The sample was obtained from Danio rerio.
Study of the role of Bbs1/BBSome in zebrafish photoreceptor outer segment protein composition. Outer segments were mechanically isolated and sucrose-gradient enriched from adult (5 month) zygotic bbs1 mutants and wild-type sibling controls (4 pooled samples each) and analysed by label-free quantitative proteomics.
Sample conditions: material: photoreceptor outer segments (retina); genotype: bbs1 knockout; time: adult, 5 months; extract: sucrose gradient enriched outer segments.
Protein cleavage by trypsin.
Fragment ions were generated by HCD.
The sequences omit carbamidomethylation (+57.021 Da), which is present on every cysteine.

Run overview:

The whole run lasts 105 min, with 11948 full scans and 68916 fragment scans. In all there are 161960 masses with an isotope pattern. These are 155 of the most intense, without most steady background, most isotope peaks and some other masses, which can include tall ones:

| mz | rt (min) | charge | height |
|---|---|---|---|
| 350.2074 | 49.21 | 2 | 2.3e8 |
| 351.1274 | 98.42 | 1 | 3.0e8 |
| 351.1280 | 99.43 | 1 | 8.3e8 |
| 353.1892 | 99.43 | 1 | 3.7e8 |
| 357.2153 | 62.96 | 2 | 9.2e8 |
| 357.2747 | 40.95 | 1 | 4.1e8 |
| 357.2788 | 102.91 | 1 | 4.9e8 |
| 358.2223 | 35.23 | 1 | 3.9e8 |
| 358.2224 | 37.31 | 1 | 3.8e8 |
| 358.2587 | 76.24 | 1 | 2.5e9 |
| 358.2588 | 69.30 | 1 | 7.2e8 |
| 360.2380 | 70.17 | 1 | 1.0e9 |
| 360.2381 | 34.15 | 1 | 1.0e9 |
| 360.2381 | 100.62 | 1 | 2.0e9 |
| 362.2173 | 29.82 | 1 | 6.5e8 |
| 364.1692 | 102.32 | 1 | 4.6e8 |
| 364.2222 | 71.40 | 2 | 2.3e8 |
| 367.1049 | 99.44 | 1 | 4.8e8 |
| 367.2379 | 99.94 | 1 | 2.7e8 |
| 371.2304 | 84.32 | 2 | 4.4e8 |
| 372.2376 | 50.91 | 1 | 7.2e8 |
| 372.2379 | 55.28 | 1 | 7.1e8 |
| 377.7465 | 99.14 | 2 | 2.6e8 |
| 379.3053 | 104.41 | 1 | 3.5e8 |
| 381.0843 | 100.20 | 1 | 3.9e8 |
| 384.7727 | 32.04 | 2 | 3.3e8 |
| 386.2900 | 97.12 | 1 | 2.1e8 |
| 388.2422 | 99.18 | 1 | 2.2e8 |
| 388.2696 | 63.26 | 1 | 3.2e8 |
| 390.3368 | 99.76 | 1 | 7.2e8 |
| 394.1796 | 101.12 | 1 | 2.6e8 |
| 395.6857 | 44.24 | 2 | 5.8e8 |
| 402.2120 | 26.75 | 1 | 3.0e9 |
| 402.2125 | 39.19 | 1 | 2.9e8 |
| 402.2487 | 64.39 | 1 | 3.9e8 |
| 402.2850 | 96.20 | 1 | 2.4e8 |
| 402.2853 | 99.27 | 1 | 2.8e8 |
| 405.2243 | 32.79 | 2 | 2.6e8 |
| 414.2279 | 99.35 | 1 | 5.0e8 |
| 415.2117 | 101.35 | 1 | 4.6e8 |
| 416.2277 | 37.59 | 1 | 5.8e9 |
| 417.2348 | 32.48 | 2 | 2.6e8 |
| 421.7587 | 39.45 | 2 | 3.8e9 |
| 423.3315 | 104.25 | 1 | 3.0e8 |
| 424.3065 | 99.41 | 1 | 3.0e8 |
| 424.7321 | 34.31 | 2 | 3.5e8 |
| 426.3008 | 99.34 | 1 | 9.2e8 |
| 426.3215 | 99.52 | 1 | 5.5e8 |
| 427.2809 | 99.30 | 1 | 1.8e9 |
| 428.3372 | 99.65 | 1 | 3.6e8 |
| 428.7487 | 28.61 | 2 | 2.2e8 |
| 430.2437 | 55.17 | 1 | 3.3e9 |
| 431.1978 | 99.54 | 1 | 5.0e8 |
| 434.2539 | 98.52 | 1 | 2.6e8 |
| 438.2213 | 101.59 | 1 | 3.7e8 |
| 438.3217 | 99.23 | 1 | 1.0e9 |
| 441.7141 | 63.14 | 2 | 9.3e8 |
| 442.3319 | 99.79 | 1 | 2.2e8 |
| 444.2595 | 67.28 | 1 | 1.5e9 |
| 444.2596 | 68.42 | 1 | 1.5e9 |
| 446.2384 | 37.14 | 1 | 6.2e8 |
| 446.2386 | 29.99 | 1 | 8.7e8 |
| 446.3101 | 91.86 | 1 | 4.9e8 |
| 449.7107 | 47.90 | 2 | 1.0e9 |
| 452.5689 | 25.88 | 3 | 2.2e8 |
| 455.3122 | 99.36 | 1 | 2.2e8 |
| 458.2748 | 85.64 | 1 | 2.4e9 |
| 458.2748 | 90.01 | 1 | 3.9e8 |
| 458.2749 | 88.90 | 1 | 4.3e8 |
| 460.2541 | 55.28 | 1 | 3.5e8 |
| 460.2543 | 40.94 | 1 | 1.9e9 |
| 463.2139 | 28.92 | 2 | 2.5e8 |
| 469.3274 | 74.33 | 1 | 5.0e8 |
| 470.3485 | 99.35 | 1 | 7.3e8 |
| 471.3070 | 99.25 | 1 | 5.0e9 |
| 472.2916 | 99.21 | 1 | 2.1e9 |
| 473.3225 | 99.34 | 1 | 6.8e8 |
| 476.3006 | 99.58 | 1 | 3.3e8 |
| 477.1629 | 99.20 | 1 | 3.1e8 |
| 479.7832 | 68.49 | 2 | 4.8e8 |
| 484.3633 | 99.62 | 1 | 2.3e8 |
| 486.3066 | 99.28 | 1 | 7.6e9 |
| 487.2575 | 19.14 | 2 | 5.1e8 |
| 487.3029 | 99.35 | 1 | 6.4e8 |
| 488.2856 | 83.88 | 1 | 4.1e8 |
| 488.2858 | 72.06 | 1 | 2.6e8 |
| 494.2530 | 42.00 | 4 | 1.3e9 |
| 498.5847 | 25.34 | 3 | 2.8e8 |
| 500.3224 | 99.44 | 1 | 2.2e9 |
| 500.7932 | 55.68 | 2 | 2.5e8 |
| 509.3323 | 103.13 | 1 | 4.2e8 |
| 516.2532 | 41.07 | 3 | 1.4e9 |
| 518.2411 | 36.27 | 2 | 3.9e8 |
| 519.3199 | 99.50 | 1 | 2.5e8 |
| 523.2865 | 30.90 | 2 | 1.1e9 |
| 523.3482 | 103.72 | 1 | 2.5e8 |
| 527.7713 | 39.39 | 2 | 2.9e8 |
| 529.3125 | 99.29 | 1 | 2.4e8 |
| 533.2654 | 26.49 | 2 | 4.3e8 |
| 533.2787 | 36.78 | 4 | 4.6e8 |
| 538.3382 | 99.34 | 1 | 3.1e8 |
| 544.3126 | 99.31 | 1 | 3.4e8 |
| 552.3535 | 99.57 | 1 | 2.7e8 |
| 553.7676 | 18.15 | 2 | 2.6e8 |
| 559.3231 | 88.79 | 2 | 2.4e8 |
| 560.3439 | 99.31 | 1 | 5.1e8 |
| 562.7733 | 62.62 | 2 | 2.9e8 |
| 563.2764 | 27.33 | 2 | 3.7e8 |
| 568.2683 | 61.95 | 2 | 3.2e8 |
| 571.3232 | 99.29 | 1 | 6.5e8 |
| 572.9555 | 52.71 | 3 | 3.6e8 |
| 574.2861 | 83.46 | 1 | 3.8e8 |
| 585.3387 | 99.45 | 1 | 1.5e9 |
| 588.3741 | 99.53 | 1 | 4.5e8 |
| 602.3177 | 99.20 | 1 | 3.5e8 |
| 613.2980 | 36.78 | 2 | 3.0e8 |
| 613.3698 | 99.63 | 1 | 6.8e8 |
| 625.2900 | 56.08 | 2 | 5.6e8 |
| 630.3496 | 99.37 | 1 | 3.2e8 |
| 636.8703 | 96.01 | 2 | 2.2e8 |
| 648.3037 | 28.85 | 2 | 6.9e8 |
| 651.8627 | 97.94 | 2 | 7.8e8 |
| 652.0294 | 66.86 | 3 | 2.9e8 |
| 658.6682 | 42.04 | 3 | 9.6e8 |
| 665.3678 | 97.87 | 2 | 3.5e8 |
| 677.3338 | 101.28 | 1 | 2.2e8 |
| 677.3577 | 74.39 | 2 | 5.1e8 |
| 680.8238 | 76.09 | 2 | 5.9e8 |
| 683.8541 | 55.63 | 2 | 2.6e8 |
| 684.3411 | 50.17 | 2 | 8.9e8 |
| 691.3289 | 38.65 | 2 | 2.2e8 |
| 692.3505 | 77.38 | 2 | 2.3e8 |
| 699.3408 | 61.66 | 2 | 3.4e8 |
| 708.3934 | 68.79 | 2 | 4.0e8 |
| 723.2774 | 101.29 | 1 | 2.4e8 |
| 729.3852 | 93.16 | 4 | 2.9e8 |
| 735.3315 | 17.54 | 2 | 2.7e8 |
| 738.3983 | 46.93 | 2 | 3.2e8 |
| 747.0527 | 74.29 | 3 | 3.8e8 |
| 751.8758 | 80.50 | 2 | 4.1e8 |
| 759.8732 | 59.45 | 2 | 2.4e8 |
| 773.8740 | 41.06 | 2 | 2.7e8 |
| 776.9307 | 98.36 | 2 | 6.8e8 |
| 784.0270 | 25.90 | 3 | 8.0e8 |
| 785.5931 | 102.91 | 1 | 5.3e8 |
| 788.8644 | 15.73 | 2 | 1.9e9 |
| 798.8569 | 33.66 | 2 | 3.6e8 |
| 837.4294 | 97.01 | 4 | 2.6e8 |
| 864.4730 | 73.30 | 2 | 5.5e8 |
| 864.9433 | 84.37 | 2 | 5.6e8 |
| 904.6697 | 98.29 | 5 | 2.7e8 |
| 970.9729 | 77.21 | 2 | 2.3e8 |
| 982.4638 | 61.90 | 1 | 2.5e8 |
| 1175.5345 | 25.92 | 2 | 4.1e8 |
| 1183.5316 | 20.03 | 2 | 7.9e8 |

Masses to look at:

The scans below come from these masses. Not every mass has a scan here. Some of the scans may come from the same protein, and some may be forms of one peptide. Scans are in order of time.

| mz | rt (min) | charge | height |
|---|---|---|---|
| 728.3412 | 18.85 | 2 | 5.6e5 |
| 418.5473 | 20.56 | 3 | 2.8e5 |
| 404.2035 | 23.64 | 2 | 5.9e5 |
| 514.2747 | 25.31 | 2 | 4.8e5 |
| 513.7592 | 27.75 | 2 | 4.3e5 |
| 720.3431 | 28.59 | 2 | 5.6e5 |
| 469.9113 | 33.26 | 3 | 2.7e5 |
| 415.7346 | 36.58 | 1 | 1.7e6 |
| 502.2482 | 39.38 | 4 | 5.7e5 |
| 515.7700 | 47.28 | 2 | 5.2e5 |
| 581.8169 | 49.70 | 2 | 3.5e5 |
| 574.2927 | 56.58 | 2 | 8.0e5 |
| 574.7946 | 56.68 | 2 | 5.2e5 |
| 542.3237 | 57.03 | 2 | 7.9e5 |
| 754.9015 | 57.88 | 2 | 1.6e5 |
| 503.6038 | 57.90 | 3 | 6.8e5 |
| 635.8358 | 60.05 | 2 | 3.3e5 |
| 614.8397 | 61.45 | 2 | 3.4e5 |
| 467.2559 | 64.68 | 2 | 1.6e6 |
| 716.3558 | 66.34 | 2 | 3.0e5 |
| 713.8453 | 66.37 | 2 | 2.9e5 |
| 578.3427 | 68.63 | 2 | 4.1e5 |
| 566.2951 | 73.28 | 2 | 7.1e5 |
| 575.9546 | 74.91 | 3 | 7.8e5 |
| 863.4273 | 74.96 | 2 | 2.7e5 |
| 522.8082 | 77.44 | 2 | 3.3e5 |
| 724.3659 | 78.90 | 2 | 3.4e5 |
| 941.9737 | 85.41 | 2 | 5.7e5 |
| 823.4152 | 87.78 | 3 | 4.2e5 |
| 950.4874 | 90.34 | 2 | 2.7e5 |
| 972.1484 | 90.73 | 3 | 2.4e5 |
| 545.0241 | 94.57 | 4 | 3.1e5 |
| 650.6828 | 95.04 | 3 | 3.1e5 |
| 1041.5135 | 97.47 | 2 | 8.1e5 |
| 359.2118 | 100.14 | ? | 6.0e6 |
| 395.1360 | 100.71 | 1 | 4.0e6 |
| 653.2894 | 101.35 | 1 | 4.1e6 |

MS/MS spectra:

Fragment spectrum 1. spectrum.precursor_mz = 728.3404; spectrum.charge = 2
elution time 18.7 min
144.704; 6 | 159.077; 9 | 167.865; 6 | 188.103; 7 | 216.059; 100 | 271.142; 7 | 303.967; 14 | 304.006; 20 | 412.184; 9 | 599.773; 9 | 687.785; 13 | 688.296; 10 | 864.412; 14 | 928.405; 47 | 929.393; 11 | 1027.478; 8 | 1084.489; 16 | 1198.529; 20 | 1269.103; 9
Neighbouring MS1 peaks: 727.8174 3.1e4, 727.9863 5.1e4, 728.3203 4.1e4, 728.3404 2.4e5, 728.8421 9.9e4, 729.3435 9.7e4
Assignment: SAVNGVSM(ox)STNGTSK
Reliability: good, 90%
Also possible: none
Peak labels:
| m/z | ion |
|---|---|
| 928.405 | y9 |
| 1198.529 | y12 |
| 1084.489 | y11 |
| 864.412 | y9-CH4SO |
| 159.077 | b2 |
| 599.773 | y12^2 |
| 412.184 | b5-NH3 |
| 1027.478 | y10 |
| 271.142 | VNG internal |

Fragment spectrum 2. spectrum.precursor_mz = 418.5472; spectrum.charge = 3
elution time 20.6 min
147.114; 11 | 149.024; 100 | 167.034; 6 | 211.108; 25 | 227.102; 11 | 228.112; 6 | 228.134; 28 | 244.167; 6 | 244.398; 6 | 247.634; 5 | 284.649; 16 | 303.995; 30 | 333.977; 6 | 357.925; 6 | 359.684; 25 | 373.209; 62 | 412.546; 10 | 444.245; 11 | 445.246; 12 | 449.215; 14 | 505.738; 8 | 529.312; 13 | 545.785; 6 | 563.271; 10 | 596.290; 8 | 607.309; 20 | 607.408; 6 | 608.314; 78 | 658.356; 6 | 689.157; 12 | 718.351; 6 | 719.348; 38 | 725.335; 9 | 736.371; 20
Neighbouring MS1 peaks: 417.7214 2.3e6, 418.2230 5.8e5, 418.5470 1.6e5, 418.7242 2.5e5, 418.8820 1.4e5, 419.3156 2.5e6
Assignment: YREFEERPK
Reliability: good, 90%
Also possible: none
Peak labels:
| m/z | ion |
|---|---|
| 449.215 | b3 |
| 529.312 | y4 |
| 147.114 | y1 |
| 412.546 | precursor-H2O^3 |
| 725.335 | b5 |
| 596.290 | b4 |
| 505.738 | b7^2 |
| 545.785 | y8^2 |
| 658.356 | y5 |
| 244.167 | y2 |

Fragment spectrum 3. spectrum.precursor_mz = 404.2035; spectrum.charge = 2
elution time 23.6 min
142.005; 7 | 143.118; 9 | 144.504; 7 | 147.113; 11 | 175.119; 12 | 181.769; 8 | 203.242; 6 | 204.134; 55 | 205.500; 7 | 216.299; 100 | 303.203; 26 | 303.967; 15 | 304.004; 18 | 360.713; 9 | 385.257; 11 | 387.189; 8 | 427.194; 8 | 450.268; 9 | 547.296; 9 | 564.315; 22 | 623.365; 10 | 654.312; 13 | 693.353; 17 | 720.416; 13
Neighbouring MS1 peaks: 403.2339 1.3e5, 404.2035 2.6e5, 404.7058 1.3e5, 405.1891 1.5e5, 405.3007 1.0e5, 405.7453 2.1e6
Assignment: GGENFVGK
Reliability: firm, 99%
Also possible: none
Peak labels:
| m/z | ion |
|---|---|
| 204.134 | y2 |
| 303.203 | y3 |
| 564.315 | y5 |
| 693.353 | y6 |
| 147.113 | y1 |
| 450.268 | y4 |

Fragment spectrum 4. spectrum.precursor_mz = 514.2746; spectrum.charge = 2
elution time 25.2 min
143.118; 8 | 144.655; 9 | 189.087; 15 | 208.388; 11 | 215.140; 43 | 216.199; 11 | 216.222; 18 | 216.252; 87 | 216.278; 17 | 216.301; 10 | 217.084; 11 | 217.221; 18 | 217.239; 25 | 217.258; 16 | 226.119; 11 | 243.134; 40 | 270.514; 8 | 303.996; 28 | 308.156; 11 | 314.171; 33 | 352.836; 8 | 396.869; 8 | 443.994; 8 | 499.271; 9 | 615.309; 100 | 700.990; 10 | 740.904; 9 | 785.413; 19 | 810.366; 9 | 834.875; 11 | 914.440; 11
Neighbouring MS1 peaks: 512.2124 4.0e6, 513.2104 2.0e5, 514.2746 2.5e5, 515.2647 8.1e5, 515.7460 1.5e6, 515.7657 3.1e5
Assignment: LEAVPQENK
Reliability: firm, 98%
Also possible: none
Peak labels:
| m/z | ion |
|---|---|
| 615.309 | y5 |
| 215.140 | a2 |
| 243.134 | b2 |
| 314.171 | b3 |
| 785.413 | y7 |
| 226.119 | PQ internal |
| 308.156 | y5^2 |

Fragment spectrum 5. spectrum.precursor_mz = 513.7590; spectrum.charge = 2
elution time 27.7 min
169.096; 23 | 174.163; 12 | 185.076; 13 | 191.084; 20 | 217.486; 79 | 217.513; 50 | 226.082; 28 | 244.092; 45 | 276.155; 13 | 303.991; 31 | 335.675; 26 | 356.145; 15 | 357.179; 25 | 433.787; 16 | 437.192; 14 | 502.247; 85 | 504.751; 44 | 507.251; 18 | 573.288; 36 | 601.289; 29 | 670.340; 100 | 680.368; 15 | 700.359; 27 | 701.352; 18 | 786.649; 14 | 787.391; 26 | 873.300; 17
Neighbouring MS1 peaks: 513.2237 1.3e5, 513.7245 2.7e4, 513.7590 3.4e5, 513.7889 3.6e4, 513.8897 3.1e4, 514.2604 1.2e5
Assignment: QDLPAPEEK
Reliability: firm, 99%
Also possible: none
Peak labels:
| m/z | ion |
|---|---|
| 670.340 | y6 |
| 502.247 | y4 |
| 244.092 | b2 |
| 504.751 | precursor-H2O^2 |
| 573.288 | y5 |
| 226.082 | b2-H2O |
| 335.675 | y6^2 |
| 357.179 | b3 |
| 169.096 | PA internal |
| 507.251 | b5-H2O |
| 356.145 | PEE internal |
| 276.155 | y2 |

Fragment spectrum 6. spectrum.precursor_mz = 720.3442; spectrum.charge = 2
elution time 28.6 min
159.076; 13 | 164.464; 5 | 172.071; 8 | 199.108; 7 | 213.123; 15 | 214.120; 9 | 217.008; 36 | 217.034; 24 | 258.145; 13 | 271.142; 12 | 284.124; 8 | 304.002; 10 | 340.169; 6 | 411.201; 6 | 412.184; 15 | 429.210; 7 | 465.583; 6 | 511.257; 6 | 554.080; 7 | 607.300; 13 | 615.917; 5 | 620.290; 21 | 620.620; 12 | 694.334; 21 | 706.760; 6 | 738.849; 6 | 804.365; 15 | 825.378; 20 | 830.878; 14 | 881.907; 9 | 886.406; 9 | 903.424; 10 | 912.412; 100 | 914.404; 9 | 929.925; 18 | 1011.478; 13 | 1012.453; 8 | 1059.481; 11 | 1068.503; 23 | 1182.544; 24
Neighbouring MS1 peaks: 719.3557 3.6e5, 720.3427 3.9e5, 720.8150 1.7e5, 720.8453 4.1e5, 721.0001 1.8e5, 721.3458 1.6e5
Compared with scan 1, this peptide measures about 15.99 Da lighter. The peaks in common include scan 1's b2. Moved by the same mass: scan 1's y9 to 912.412, y10 to 1011.478, y11 to 1068.503, y12 to 1182.544.
Assignment: SAVNGVSMSTNGTSK
Reliability: firm, 99%
Also possible: none
Peak labels:
| m/z | ion |
|---|---|
| 912.412 | y9 |
| 1182.544 | y12 |
| 1068.503 | y11 |
| 694.334 | y7 |
| 825.378 | y8 |
| 412.184 | b5-NH3 |
| 1011.478 | y10 |
| 607.300 | y6 |
| 258.145 | b3 |
| 159.076 | b2 |
| 271.142 | VNG internal |
| 214.120 | VN internal |
| 172.071 | NG internal |
| 429.210 | b5 |
| 411.201 | b5-H2O |
| 511.257 | b6-NH3 |

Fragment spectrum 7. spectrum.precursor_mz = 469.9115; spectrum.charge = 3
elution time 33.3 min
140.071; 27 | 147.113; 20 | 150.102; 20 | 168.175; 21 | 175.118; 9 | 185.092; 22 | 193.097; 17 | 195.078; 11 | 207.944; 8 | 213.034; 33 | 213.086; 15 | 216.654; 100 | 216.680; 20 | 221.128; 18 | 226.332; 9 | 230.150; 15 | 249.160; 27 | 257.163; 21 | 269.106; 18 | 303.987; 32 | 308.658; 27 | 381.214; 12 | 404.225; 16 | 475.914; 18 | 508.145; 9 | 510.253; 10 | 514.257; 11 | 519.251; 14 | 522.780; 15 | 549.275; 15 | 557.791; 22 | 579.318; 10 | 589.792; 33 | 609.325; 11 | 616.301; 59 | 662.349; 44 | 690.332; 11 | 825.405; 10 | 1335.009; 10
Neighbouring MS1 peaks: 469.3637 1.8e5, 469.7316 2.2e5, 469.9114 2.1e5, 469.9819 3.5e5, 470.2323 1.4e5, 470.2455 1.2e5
Assignment: TKPPEM(ox)VVEAYK
Reliability: good, 90%
Also possible: none
Peak labels:
| m/z | ion |
|---|---|
| 589.792 | y10^2 |
| 557.791 | y10-CH4SO^2 |
| 147.113 | y1 |
| 230.150 | b2 |
| 381.214 | y3 |
| 609.325 | y5 |
| 514.257 | b9^2 |
| 510.253 | y4 |

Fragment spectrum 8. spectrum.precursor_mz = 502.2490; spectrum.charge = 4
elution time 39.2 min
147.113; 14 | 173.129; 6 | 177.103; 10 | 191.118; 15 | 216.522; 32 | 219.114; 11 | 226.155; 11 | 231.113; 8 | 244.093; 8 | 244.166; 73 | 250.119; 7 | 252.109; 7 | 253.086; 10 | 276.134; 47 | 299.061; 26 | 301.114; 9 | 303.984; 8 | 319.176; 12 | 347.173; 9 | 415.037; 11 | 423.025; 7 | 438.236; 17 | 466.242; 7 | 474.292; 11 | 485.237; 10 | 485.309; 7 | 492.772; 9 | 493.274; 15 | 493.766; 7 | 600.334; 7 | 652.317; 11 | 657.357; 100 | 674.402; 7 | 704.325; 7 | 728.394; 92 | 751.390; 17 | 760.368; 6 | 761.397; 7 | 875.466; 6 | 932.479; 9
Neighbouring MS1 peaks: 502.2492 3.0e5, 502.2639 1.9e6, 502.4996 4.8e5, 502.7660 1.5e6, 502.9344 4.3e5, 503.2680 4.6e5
Assignment: not identified

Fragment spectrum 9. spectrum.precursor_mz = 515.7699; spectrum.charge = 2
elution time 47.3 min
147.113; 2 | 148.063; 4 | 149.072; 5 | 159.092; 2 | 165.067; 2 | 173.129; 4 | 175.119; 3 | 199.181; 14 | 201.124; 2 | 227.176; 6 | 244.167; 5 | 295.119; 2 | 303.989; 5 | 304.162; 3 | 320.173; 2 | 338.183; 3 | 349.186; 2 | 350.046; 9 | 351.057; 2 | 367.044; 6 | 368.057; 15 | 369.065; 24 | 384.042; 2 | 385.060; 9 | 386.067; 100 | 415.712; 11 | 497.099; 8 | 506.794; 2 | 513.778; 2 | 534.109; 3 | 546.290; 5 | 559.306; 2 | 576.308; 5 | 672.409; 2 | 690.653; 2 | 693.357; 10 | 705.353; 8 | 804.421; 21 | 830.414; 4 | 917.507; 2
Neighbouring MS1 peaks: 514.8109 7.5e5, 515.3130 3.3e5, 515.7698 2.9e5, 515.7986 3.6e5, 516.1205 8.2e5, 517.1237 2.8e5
Assignment: SLHFLEER
Reliability: good, 90%
Also possible: none
Peak labels:
| m/z | ion |
|---|---|
| 415.712 | y6^2 |
| 693.357 | y5 |
| 546.290 | y4 |
| 830.414 | y6 |
| 173.129 | a2 |
| 175.119 | y1 |
| 304.162 | y2 |
| 338.183 | b3 |
| 320.173 | b3-H2O |
| 201.124 | b2 |

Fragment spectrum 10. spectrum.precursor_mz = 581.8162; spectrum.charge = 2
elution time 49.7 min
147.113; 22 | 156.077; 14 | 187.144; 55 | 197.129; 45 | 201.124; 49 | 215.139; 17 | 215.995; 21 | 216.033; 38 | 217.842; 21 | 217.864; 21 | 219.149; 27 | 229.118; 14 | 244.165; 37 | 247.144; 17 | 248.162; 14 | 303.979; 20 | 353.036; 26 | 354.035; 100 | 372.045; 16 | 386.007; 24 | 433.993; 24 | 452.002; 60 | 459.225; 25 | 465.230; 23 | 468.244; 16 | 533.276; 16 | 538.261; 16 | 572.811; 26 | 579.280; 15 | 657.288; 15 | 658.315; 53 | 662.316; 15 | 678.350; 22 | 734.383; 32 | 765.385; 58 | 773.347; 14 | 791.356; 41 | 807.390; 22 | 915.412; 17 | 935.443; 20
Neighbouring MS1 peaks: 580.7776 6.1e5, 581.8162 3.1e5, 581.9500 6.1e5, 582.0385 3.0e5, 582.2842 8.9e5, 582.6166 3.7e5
Assignment: no confident match

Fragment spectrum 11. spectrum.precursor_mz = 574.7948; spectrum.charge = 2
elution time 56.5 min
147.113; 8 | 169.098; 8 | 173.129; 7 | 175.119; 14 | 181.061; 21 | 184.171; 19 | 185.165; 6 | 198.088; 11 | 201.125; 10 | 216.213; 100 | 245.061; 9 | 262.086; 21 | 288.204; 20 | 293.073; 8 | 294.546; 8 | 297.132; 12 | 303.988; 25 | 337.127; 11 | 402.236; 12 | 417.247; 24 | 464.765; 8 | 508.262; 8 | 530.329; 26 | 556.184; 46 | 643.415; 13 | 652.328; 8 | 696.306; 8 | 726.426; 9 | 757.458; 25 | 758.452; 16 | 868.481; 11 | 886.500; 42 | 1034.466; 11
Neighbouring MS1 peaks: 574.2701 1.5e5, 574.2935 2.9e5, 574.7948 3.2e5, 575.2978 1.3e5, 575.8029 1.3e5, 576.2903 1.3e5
Assignment: NM(ox)ENLIELR at M+1
Reliability: firm, 99%
Also possible: none
Peak labels:
| m/z | ion |
|---|---|
| 886.500 | y7 |
| 530.329 | y4 |
| 757.458 | y6 |
| 417.247 | y3 |
| 262.086 | b2 |
| 288.204 | y2 |
| 175.119 | y1 |
| 643.415 | y5 |
| 198.088 | b2-CH4SO |
| 245.061 | b2-NH3 |
| 508.262 | y8-H2O^2 |

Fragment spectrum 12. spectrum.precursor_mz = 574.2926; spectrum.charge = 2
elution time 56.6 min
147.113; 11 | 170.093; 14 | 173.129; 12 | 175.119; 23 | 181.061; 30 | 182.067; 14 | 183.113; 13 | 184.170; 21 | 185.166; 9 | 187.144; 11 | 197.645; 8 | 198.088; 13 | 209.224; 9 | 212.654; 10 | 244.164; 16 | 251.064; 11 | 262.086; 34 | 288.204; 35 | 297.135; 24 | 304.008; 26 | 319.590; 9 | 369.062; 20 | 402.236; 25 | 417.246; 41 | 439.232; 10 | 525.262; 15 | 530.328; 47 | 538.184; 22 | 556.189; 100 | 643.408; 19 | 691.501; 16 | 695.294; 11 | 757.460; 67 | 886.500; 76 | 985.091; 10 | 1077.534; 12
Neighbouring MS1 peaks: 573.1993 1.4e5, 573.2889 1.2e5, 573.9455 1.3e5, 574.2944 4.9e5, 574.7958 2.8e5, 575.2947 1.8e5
Assignment: NM(ox)ENLIELR
Reliability: firm, 99%
Also possible: none
Peak labels:
| m/z | ion |
|---|---|
| 886.500 | y7 |
| 757.460 | y6 |
| 530.328 | y4 |
| 417.246 | y3 |
| 288.204 | y2 |
| 262.086 | b2 |
| 175.119 | y1 |
| 643.408 | y5 |
| 198.088 | b2-CH4SO |

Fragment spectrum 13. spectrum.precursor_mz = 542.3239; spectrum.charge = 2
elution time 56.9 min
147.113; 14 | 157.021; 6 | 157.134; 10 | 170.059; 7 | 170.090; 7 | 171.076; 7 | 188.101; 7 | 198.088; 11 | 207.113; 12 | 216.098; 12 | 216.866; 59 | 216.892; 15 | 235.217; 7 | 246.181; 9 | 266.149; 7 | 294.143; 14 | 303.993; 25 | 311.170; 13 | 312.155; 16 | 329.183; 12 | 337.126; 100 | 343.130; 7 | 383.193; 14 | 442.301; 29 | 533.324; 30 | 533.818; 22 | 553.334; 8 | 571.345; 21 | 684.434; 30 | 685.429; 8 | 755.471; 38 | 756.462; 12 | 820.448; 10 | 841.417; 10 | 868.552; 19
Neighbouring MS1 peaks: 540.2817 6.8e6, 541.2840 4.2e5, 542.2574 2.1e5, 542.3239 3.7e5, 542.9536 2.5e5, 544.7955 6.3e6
Assignment: QSLAIEPVVK
Reliability: firm, 99%
Also possible: none
Peak labels:
| m/z | ion |
|---|---|
| 755.471 | y7 |
| 533.324 | precursor-H2O^2 |
| 684.434 | y6 |
| 442.301 | y4 |
| 533.818 | precursor-NH3^2 |
| 571.345 | y5 |
| 868.552 | y8 |
| 312.155 | b3-NH3 |
| 383.193 | b4-NH3 |
| 147.113 | y1 |
| 311.170 | b3-H2O |
| 216.098 | b2 |
| 329.183 | b3 |
| 198.088 | b2-H2O |
| 820.448 | b8-H2O |
| 246.181 | y2 |
| 553.334 | y5-H2O |
| 188.101 | a2 |

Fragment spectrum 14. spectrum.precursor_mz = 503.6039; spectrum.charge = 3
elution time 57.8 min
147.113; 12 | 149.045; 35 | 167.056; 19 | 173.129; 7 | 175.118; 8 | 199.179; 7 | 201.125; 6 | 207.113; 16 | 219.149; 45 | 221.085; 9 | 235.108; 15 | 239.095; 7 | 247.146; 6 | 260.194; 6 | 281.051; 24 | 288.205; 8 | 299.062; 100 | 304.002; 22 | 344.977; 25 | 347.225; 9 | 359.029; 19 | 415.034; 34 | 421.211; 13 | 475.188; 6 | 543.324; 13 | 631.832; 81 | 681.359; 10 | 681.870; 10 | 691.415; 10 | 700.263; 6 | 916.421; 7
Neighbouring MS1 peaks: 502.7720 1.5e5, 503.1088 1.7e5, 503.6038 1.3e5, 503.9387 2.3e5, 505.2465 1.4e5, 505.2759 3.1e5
Assignment: FVTESDRDVLSLK
Reliability: good, 90%
Also possible: none
Peak labels:
| m/z | ion |
|---|---|
| 631.832 | y11^2 |
| 219.149 | a2 |
| 147.113 | y1 |
| 681.359 | y12^2 |
| 347.225 | y3 |
| 260.194 | y2 |
| 247.146 | b2 |

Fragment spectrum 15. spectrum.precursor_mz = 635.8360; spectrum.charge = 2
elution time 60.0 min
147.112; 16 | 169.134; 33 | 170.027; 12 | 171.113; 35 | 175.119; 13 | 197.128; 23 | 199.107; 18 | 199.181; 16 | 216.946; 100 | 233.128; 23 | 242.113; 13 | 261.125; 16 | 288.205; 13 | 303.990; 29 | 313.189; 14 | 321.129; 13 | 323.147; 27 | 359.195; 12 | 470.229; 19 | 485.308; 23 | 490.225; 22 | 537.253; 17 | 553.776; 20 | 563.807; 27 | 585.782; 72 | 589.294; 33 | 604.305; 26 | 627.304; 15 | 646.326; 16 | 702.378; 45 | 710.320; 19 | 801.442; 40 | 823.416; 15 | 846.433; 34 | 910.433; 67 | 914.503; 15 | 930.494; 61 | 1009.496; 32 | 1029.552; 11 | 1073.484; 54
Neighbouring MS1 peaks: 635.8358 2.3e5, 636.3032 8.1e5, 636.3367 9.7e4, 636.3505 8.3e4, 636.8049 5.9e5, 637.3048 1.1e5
Assignment: SGPVEVLVEGER
Reliability: firm, 99%
Also possible: none
Peak labels:
| m/z | ion |
|---|---|
| 930.494 | y8 |
| 702.378 | y6 |
| 801.442 | y7 |
| 589.294 | y5 |
| 563.807 | y10^2 |
| 490.225 | y4 |
| 470.229 | b5 |
| 242.113 | b3 |
| 175.119 | y1 |
| 1029.552 | y9 |

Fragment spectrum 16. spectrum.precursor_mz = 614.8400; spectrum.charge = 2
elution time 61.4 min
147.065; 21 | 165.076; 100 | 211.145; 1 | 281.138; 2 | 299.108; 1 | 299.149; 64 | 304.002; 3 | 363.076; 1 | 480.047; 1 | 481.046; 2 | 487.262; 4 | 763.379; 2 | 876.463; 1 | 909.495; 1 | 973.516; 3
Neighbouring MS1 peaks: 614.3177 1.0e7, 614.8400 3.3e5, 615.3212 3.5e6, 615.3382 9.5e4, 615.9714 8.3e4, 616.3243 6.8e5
Assignment: VGVPLQDVM(ox)VR
Reliability: good, 90%
Also possible: none
Peak labels:
| m/z | ion |
|---|---|
| 487.262 | y8^2 |
| 973.516 | y8 |
| 763.379 | y6 |
| 876.463 | y7 |

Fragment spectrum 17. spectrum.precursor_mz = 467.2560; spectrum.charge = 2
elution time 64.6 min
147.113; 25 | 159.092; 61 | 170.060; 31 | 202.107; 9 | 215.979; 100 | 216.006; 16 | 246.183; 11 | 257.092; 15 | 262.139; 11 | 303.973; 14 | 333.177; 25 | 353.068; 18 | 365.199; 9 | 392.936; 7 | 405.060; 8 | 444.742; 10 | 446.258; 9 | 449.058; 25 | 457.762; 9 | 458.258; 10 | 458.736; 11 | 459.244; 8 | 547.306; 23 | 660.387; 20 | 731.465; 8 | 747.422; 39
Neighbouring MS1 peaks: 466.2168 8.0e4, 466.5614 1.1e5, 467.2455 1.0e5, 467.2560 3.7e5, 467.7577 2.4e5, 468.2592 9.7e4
Assignment: WSLTIADK
Reliability: firm, 99%
Also possible: none
Peak labels:
| m/z | ion |
|---|---|
| 159.092 | W immonium |
| 747.422 | y7 |
| 333.177 | y3 |
| 147.113 | y1 |
| 547.306 | y5 |
| 660.387 | y6 |
| 458.736 | precursor-NH3^2 |
| 262.139 | y2 |
| 458.258 | precursor-H2O^2 |
| 446.258 | y4 |

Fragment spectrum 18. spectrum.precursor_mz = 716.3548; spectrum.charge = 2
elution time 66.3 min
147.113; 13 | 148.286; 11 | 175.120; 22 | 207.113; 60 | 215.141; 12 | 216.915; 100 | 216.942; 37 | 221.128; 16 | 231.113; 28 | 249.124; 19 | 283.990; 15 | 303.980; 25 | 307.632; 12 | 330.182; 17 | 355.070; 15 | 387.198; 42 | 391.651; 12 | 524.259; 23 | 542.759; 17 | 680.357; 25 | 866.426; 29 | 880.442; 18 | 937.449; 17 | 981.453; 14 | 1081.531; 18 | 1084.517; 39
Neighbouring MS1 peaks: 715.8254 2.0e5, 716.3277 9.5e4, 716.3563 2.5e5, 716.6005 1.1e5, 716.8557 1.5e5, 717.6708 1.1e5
Assignment: FTVFDNALHPDR
Reliability: firm, 98%
Also possible: none
Peak labels:
| m/z | ion |
|---|---|
| 387.198 | y3 |
| 1084.517 | y9 |
| 231.113 | b2-H2O |
| 524.259 | y4 |
| 175.120 | y1 |
| 249.124 | b2 |
| 937.449 | y8 |
| 542.759 | y9^2 |
| 330.182 | b3-H2O |
| 221.128 | a2 |

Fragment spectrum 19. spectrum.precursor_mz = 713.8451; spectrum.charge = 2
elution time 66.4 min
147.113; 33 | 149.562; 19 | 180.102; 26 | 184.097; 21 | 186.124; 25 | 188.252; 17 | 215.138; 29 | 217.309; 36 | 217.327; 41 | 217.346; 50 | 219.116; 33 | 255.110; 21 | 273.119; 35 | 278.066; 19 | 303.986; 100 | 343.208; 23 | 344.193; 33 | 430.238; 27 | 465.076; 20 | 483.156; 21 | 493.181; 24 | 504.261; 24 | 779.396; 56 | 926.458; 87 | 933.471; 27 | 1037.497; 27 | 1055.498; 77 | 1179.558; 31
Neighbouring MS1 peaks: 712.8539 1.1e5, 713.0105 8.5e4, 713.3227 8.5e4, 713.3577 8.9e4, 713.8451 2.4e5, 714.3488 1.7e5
Assignment: ASNVEFFQEVEK
Reliability: firm, 99%
Also possible: none
Peak labels:
| m/z | ion |
|---|---|
| 926.458 | y7 |
| 1055.498 | y8 |
| 779.396 | y6 |
| 273.119 | b3 |
| 147.113 | y1 |
| 1037.497 | y8-H2O |
| 504.261 | y4 |
| 255.110 | b3-H2O |

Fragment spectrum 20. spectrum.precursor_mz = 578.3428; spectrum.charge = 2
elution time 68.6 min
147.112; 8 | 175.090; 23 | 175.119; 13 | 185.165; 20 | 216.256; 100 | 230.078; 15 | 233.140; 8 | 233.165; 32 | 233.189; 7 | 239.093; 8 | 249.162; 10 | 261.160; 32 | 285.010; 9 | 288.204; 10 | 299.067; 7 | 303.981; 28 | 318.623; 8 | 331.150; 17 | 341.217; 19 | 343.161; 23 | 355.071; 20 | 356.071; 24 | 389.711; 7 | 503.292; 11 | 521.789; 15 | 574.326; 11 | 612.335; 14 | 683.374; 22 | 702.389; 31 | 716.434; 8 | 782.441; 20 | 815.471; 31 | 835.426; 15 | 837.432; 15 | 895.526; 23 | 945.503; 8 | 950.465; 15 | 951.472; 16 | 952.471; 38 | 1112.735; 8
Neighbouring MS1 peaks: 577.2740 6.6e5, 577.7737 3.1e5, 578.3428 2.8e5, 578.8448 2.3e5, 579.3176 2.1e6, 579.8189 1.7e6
Assignment: LFLVAPSSPPK
Reliability: firm, 99%
Also possible: none
Peak labels:
| m/z | ion |
|---|---|
| 233.165 | a2 |
| 261.160 | b2 |
| 815.471 | b8 |
| 895.526 | y9 |
| 343.161 | APSS internal |
| 683.374 | y7 |
| 782.441 | y8 |
| 341.217 | y3 |
| 612.335 | y6 |
| 147.112 | y1 |

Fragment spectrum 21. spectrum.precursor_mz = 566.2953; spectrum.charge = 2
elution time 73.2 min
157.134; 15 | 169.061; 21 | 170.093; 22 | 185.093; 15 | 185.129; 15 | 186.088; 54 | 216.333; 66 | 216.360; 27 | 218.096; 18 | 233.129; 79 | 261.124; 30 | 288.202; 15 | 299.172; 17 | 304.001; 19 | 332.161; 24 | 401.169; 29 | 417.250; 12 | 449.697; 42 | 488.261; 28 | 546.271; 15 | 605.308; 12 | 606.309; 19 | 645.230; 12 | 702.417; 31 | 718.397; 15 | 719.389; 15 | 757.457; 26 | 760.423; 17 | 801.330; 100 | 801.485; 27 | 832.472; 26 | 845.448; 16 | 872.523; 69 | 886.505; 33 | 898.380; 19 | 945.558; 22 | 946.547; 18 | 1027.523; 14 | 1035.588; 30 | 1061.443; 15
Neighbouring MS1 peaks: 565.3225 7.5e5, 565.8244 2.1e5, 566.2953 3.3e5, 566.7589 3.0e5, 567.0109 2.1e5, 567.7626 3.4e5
Against scan 12, this peptide measures about 15.99 Da lighter. Recurring here: that scan's y2, y3, y6 and y7.
Assignment: NMENLIELR
Reliability: good, 90%
Also possible: none
Peak labels:
| m/z | ion |
|---|---|
| 886.505 | y7 |
| 757.457 | y6 |
| 218.096 | a2 |
| 288.202 | y2 |
| 417.250 | y3 |

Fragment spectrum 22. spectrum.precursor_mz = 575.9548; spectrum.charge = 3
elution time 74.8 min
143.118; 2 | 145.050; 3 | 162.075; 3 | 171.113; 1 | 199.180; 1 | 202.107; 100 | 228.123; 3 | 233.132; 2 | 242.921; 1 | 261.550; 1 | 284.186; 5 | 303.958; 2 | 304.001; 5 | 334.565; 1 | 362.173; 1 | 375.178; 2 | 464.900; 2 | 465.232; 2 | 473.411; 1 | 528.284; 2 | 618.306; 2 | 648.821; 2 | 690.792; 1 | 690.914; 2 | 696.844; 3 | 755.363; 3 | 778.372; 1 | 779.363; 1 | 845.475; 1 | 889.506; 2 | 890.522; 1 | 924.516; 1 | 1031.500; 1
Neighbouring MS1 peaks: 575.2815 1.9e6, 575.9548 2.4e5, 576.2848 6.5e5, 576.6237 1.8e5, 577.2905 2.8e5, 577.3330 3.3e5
Assignment: GLYPTYYLHLDNEK
Reliability: good, 90%
Also possible: none
Peak labels:
| m/z | ion |
|---|---|
| 696.844 | y11^2 |
| 755.363 | y6 |
| 618.306 | y5 |
| 143.118 | a2 |
| 778.372 | y12^2 |
| 1031.500 | y8 |
| 171.113 | b2 |

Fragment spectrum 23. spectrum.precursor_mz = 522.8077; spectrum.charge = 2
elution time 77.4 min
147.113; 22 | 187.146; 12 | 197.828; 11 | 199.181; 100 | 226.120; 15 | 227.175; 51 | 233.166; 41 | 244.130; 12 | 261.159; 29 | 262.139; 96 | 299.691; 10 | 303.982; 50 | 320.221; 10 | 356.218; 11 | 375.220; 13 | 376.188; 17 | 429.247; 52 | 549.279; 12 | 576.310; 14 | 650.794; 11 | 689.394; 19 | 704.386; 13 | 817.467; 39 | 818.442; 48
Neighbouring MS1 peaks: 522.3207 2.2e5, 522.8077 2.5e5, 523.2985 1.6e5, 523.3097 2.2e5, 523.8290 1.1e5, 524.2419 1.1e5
Assignment: LLELFPANK
Reliability: firm, 99%
Also possible: none
Peak labels:
| m/z | ion |
|---|---|
| 199.181 | a2 |
| 429.247 | y4 |
| 227.175 | b2 |
| 818.442 | y7 |
| 261.159 | y2 |
| 147.113 | y1 |
| 689.394 | y6 |
| 576.310 | y5 |
| 244.130 | y2-NH3 |
| 356.218 | b3 |

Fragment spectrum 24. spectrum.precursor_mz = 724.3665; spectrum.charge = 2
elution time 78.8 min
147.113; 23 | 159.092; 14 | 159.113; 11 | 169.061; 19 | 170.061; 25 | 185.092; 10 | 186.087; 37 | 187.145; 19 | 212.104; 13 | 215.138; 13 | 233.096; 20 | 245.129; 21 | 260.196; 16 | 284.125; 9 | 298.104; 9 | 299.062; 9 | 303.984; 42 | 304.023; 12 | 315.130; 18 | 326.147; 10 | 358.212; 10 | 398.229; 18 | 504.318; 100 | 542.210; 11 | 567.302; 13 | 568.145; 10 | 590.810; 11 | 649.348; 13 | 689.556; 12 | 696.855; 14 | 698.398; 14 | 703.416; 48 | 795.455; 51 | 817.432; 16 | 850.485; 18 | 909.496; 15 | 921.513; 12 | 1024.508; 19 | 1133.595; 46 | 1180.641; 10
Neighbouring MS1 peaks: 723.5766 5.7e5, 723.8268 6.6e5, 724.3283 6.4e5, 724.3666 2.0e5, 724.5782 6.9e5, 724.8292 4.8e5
Assignment: GQEPDAFPAFLQK
Reliability: firm, 98%
Also possible: none
Peak labels:
| m/z | ion |
|---|---|
| 703.416 | y6 |
| 1133.595 | y10 |
| 186.087 | b2 |
| 147.113 | y1 |
| 169.061 | b2-NH3 |
| 315.130 | b3 |
| 850.485 | y7 |
| 567.302 | y10^2 |
| 921.513 | y8 |
| 284.125 | PDA internal |
| 298.104 | b3-NH3 |

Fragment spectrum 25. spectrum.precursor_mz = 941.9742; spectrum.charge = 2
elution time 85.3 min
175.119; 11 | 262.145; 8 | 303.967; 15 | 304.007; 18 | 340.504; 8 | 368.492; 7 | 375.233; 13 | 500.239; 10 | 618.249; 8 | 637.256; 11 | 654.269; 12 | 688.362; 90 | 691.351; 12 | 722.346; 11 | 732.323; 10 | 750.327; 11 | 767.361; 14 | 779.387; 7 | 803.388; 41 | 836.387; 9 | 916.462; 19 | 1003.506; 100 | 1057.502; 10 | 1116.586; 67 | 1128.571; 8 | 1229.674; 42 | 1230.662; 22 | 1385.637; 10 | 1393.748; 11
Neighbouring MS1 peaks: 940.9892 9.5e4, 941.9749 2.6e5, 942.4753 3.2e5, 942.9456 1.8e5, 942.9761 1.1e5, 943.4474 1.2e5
Assignment: STTSNYLISIDPTDLSR
Reliability: firm, 99%
Also possible: none
Peak labels:
| m/z | ion |
|---|---|
| 1003.506 | y9 |
| 688.362 | y6 |
| 1116.586 | y10 |
| 1229.674 | y11 |
| 803.388 | y7 |
| 916.462 | y8 |
| 767.361 | b7 |
| 375.233 | y3 |
| 654.269 | b6 |
| 175.119 | y1 |
| 750.327 | b7-NH3 |

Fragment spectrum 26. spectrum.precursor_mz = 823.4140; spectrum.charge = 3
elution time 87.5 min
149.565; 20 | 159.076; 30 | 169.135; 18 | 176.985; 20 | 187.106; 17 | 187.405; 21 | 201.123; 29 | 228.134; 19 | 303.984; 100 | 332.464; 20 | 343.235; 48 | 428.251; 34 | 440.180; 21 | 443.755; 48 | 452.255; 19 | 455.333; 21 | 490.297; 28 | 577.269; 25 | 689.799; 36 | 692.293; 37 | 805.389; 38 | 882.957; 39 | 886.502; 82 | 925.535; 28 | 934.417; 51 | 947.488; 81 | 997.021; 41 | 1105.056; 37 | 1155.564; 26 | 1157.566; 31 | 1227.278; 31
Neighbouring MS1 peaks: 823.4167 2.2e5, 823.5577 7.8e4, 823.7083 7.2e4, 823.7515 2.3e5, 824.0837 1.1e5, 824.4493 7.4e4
Assignment: TGTSEVEFTYRDPVPEAVFPVK
Reliability: good, 90%
Also possible: none
Peak labels:
| m/z | ion |
|---|---|
| 886.502 | y8 |
| 947.488 | y16^2 |
| 934.417 | b9-H2O |
| 443.755 | y8^2 |
| 343.235 | y3 |
| 997.021 | y17^2 |
| 882.957 | y15^2 |
| 1105.056 | y19^2 |
| 159.076 | b2 |
| 490.297 | y4 |

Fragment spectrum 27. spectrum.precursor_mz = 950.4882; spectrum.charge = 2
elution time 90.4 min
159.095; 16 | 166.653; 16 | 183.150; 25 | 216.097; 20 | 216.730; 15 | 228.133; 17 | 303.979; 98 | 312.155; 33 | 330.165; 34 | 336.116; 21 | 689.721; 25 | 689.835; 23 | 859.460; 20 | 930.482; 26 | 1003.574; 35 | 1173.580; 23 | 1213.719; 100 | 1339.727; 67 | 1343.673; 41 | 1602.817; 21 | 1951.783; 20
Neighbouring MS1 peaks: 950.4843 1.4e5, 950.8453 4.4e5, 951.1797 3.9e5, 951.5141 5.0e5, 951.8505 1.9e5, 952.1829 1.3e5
Assignment: DTIVQGLNEAGGDLDALAK
Reliability: good, 90%
Also possible: none
Peak labels:
| m/z | ion |
|---|---|
| 1343.673 | y14 |
| 330.165 | b3 |
| 312.155 | b3-H2O |
| 930.482 | y10 |
| 1173.580 | y12 |
| 859.460 | y9 |

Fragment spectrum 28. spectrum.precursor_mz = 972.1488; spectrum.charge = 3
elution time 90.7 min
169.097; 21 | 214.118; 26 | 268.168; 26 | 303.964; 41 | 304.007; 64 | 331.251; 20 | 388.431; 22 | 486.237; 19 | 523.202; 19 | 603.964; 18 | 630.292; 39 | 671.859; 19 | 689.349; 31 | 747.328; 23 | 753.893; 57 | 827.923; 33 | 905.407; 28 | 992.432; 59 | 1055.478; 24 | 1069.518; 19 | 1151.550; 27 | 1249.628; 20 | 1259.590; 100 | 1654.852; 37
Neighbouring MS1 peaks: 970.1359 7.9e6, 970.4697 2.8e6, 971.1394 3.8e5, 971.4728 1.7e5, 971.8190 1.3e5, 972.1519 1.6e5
Assignment: LPDVIREPESLGAEFPAVSSAGDDDGLR at M+2
Reliability: tentative, 60%
Also possible: none
Peak labels:
| m/z | ion |
|---|---|
| 1259.590 | y13 |
| 992.432 | y10 |
| 753.893 | b14^2 |
| 630.292 | y13^2 |
| 905.407 | y9 |
| 268.168 | PAV internal |
| 747.328 | y7 |

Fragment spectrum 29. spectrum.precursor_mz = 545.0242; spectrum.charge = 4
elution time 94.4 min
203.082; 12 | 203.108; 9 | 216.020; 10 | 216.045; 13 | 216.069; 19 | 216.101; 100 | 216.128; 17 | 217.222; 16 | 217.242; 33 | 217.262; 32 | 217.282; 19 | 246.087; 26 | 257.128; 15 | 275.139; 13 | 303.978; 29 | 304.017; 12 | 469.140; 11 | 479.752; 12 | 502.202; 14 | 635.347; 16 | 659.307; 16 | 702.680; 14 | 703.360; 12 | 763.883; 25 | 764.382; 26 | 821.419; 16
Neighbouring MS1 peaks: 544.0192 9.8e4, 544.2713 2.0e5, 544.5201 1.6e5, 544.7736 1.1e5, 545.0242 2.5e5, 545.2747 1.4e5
Assignment: AGGVEHVPLGWDHWFALER at M+1
Reliability: tentative, 60%
Also possible: none
Peak labels:
| m/z | ion |
|---|---|
| 764.382 | y12^2 iso1 |
| 763.883 | y12^2 |
| 635.347 | y5 |
| 821.419 | y6 |
| 479.752 | y7^2 |

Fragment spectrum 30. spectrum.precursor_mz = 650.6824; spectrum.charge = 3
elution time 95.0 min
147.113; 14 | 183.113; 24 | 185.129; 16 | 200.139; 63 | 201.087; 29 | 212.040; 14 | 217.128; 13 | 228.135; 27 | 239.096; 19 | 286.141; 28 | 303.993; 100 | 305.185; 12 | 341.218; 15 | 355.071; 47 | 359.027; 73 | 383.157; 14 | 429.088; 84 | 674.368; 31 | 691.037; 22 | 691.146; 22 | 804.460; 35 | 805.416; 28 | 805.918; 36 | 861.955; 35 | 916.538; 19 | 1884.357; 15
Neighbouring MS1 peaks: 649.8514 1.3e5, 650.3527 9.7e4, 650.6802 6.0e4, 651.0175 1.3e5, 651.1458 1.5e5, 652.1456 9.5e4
Assignment: NLLFDSTLNHLYITTGK
Reliability: good, 90%
Also possible: none
Peak labels:
| m/z | ion |
|---|---|
| 200.139 | a2 |
| 805.918 | y14^2 iso1 |
| 861.955 | y15^2 |
| 674.368 | y12^2 |
| 805.416 | y14^2 |
| 228.135 | b2 |
| 341.218 | b3 |
| 147.113 | y1 |
| 305.185 | y3 |

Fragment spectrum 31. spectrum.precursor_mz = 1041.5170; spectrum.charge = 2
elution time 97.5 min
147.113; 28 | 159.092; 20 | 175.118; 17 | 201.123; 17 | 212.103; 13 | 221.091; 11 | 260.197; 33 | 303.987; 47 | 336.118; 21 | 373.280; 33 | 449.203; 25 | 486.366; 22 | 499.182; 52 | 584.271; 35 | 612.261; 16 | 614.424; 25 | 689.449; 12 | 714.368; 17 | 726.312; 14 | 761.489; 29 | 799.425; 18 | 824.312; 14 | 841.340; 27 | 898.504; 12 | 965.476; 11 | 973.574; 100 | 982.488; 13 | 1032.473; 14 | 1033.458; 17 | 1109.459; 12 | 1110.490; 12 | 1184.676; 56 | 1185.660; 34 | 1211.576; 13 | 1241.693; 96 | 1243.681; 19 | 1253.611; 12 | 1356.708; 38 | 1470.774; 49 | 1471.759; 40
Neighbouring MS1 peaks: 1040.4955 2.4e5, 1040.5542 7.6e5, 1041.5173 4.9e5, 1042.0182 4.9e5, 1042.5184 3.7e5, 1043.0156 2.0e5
Assignment: YGYDLNDGPNPDFQLLLK
Reliability: firm, 99%
Also possible: none
Peak labels:
| m/z | ion |
|---|---|
| 973.574 | y8 |
| 1241.693 | y11 |
| 1184.676 | y10 |
| 499.182 | b4 |
| 1470.774 | y13 |
| 1356.708 | y12 |
| 584.271 | a5 |
| 373.280 | y3 |
| 260.197 | y2 |
| 761.489 | y6 |
| 147.113 | y1 |
| 841.340 | b7 |
| 614.424 | y5 |
| 449.203 | GYDL internal |
| 486.366 | y4 |
| 336.118 | GYD internal |
| 612.261 | b5 |
| 824.312 | b7-NH3 |
| 726.312 | b6 |
| 212.103 | PN internal |
| 1109.459 | b10 |
| 221.091 | b2 |

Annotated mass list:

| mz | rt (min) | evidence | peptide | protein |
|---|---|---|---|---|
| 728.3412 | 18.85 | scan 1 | SAVNGVSM(ox)STNGTSK | elovl4b |
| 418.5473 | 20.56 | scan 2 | YREFEERPK | hspa4b |
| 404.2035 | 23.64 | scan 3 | GGENFVGK | tulp1b |
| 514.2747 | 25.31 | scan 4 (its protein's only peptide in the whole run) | LEAVPQENK | pbxip1a (rests on one peptide) |
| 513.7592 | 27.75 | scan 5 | QDLPAPEEK | hspa4b |
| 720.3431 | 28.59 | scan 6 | SAVNGVSMSTNGTSK | elovl4b |
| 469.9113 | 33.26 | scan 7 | TKPPEM(ox)VVEAYK | plpbp |
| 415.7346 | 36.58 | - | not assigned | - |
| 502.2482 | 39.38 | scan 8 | not assigned | - |
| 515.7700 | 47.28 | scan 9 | SLHFLEER | a variant or close relative of gnsa |
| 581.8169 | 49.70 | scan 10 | not assigned | - |
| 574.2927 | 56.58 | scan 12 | NM(ox)ENLIELR | tulp1b |
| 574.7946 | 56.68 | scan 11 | NM(ox)ENLIELR at M+1 | tulp1b |
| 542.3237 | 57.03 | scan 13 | QSLAIEPVVK | hspa4b |
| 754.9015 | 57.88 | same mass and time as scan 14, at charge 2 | FVTESDRDVLSLK | hspa4b |
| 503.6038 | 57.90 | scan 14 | FVTESDRDVLSLK | hspa4b |
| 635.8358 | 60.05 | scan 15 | SGPVEVLVEGER | plxnb2a.1 |
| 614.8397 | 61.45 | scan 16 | VGVPLQDVM(ox)VR | dnpep |
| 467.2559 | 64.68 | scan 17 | WSLTIADK | elovl4b |
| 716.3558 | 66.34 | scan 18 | FTVFDNALHPDR | tulp1b |
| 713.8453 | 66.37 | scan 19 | ASNVEFFQEVEK | plxnb2a.1 |
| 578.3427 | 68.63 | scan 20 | LFLVAPSSPPK | plxnb2a.1 |
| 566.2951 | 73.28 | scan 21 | NMENLIELR | tulp1b |
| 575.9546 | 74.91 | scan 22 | GLYPTYYLHLDNEK | tulp1b |
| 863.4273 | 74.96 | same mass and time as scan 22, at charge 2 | GLYPTYYLHLDNEK | tulp1b |
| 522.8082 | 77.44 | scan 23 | LLELFPANK | bzw2 |
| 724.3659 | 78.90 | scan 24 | GQEPDAFPAFLQK | gnsa |
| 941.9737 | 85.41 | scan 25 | STTSNYLISIDPTDLSR | tulp1b |
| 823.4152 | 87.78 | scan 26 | TGTSEVEFTYRDPVPEAVFPVK | plxnb2a.1 |
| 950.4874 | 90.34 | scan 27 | DTIVQGLNEAGGDLDALAK | bzw2 |
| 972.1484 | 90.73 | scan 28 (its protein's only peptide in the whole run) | LPDVIREPESLGAEFPAVSSAGDDDGLR at M+2 (uncertain) | pbxip1a, if the peptide is right (rests on one peptide) |
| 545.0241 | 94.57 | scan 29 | AGGVEHVPLGWDHWFALER at M+1 (uncertain) | gnsa, if the peptide is right |
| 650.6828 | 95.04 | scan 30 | NLLFDSTLNHLYITTGK | plxnb2a.1 |
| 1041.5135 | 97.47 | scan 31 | YGYDLNDGPNPDFQLLLK | plpbp |
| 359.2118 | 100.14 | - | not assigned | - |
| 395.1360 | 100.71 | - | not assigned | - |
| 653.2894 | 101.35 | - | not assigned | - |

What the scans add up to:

- Scans 1, 6 and 17: 2 peptides of Elongation of very long chain fatty acids protein 4 (elovl4b, Q6P978). These scans cover residues 17-24 and 270-284 of its 303 residues.
- Scans 2, 5, 13 and 14: 4 peptides of Heat shock 70 kDa protein 4 (hspa4b, Q7ZUM5). These scans cover residues 186-194, 641-653, 691-699 and 757-766 of its 840 residues.
- Scans 3, 11, 12, 18, 21, 22 and 25: 5 peptides of Uncharacterized protein tulp1b (tulp1b, A0AC58JWS1). These scans cover residues 382-395, 408-432, 442-453 and 516-524 of its 604 residues.
- Scans 7 and 31: 2 peptides of Pyridoxal phosphate homeostasis protein (plpbp, B1H1M3). These scans cover residues 46-57 and 186-203 of its 283 residues.
- Scans 9 and 24: 2 peptides of N-acetylglucosamine-6-sulfatase (gnsa, Q4V902) or of its close relatives. Scan 29 may belong here too.
- Scans 15, 19, 20, 26 and 30: 5 peptides of Plexin-B2a isoform X1 (plxnb2a.1, A0AC58J7C8). These scans cover residues 464-480, 907-940, 1068-1079 and 1174-1184 of its 1864 residues.
- Scans 23 and 27: 2 peptides of eIF5-mimic protein 1 (bzw2, Q1LUC1). These scans cover residues 34-52 and 218-226 of its 421 residues.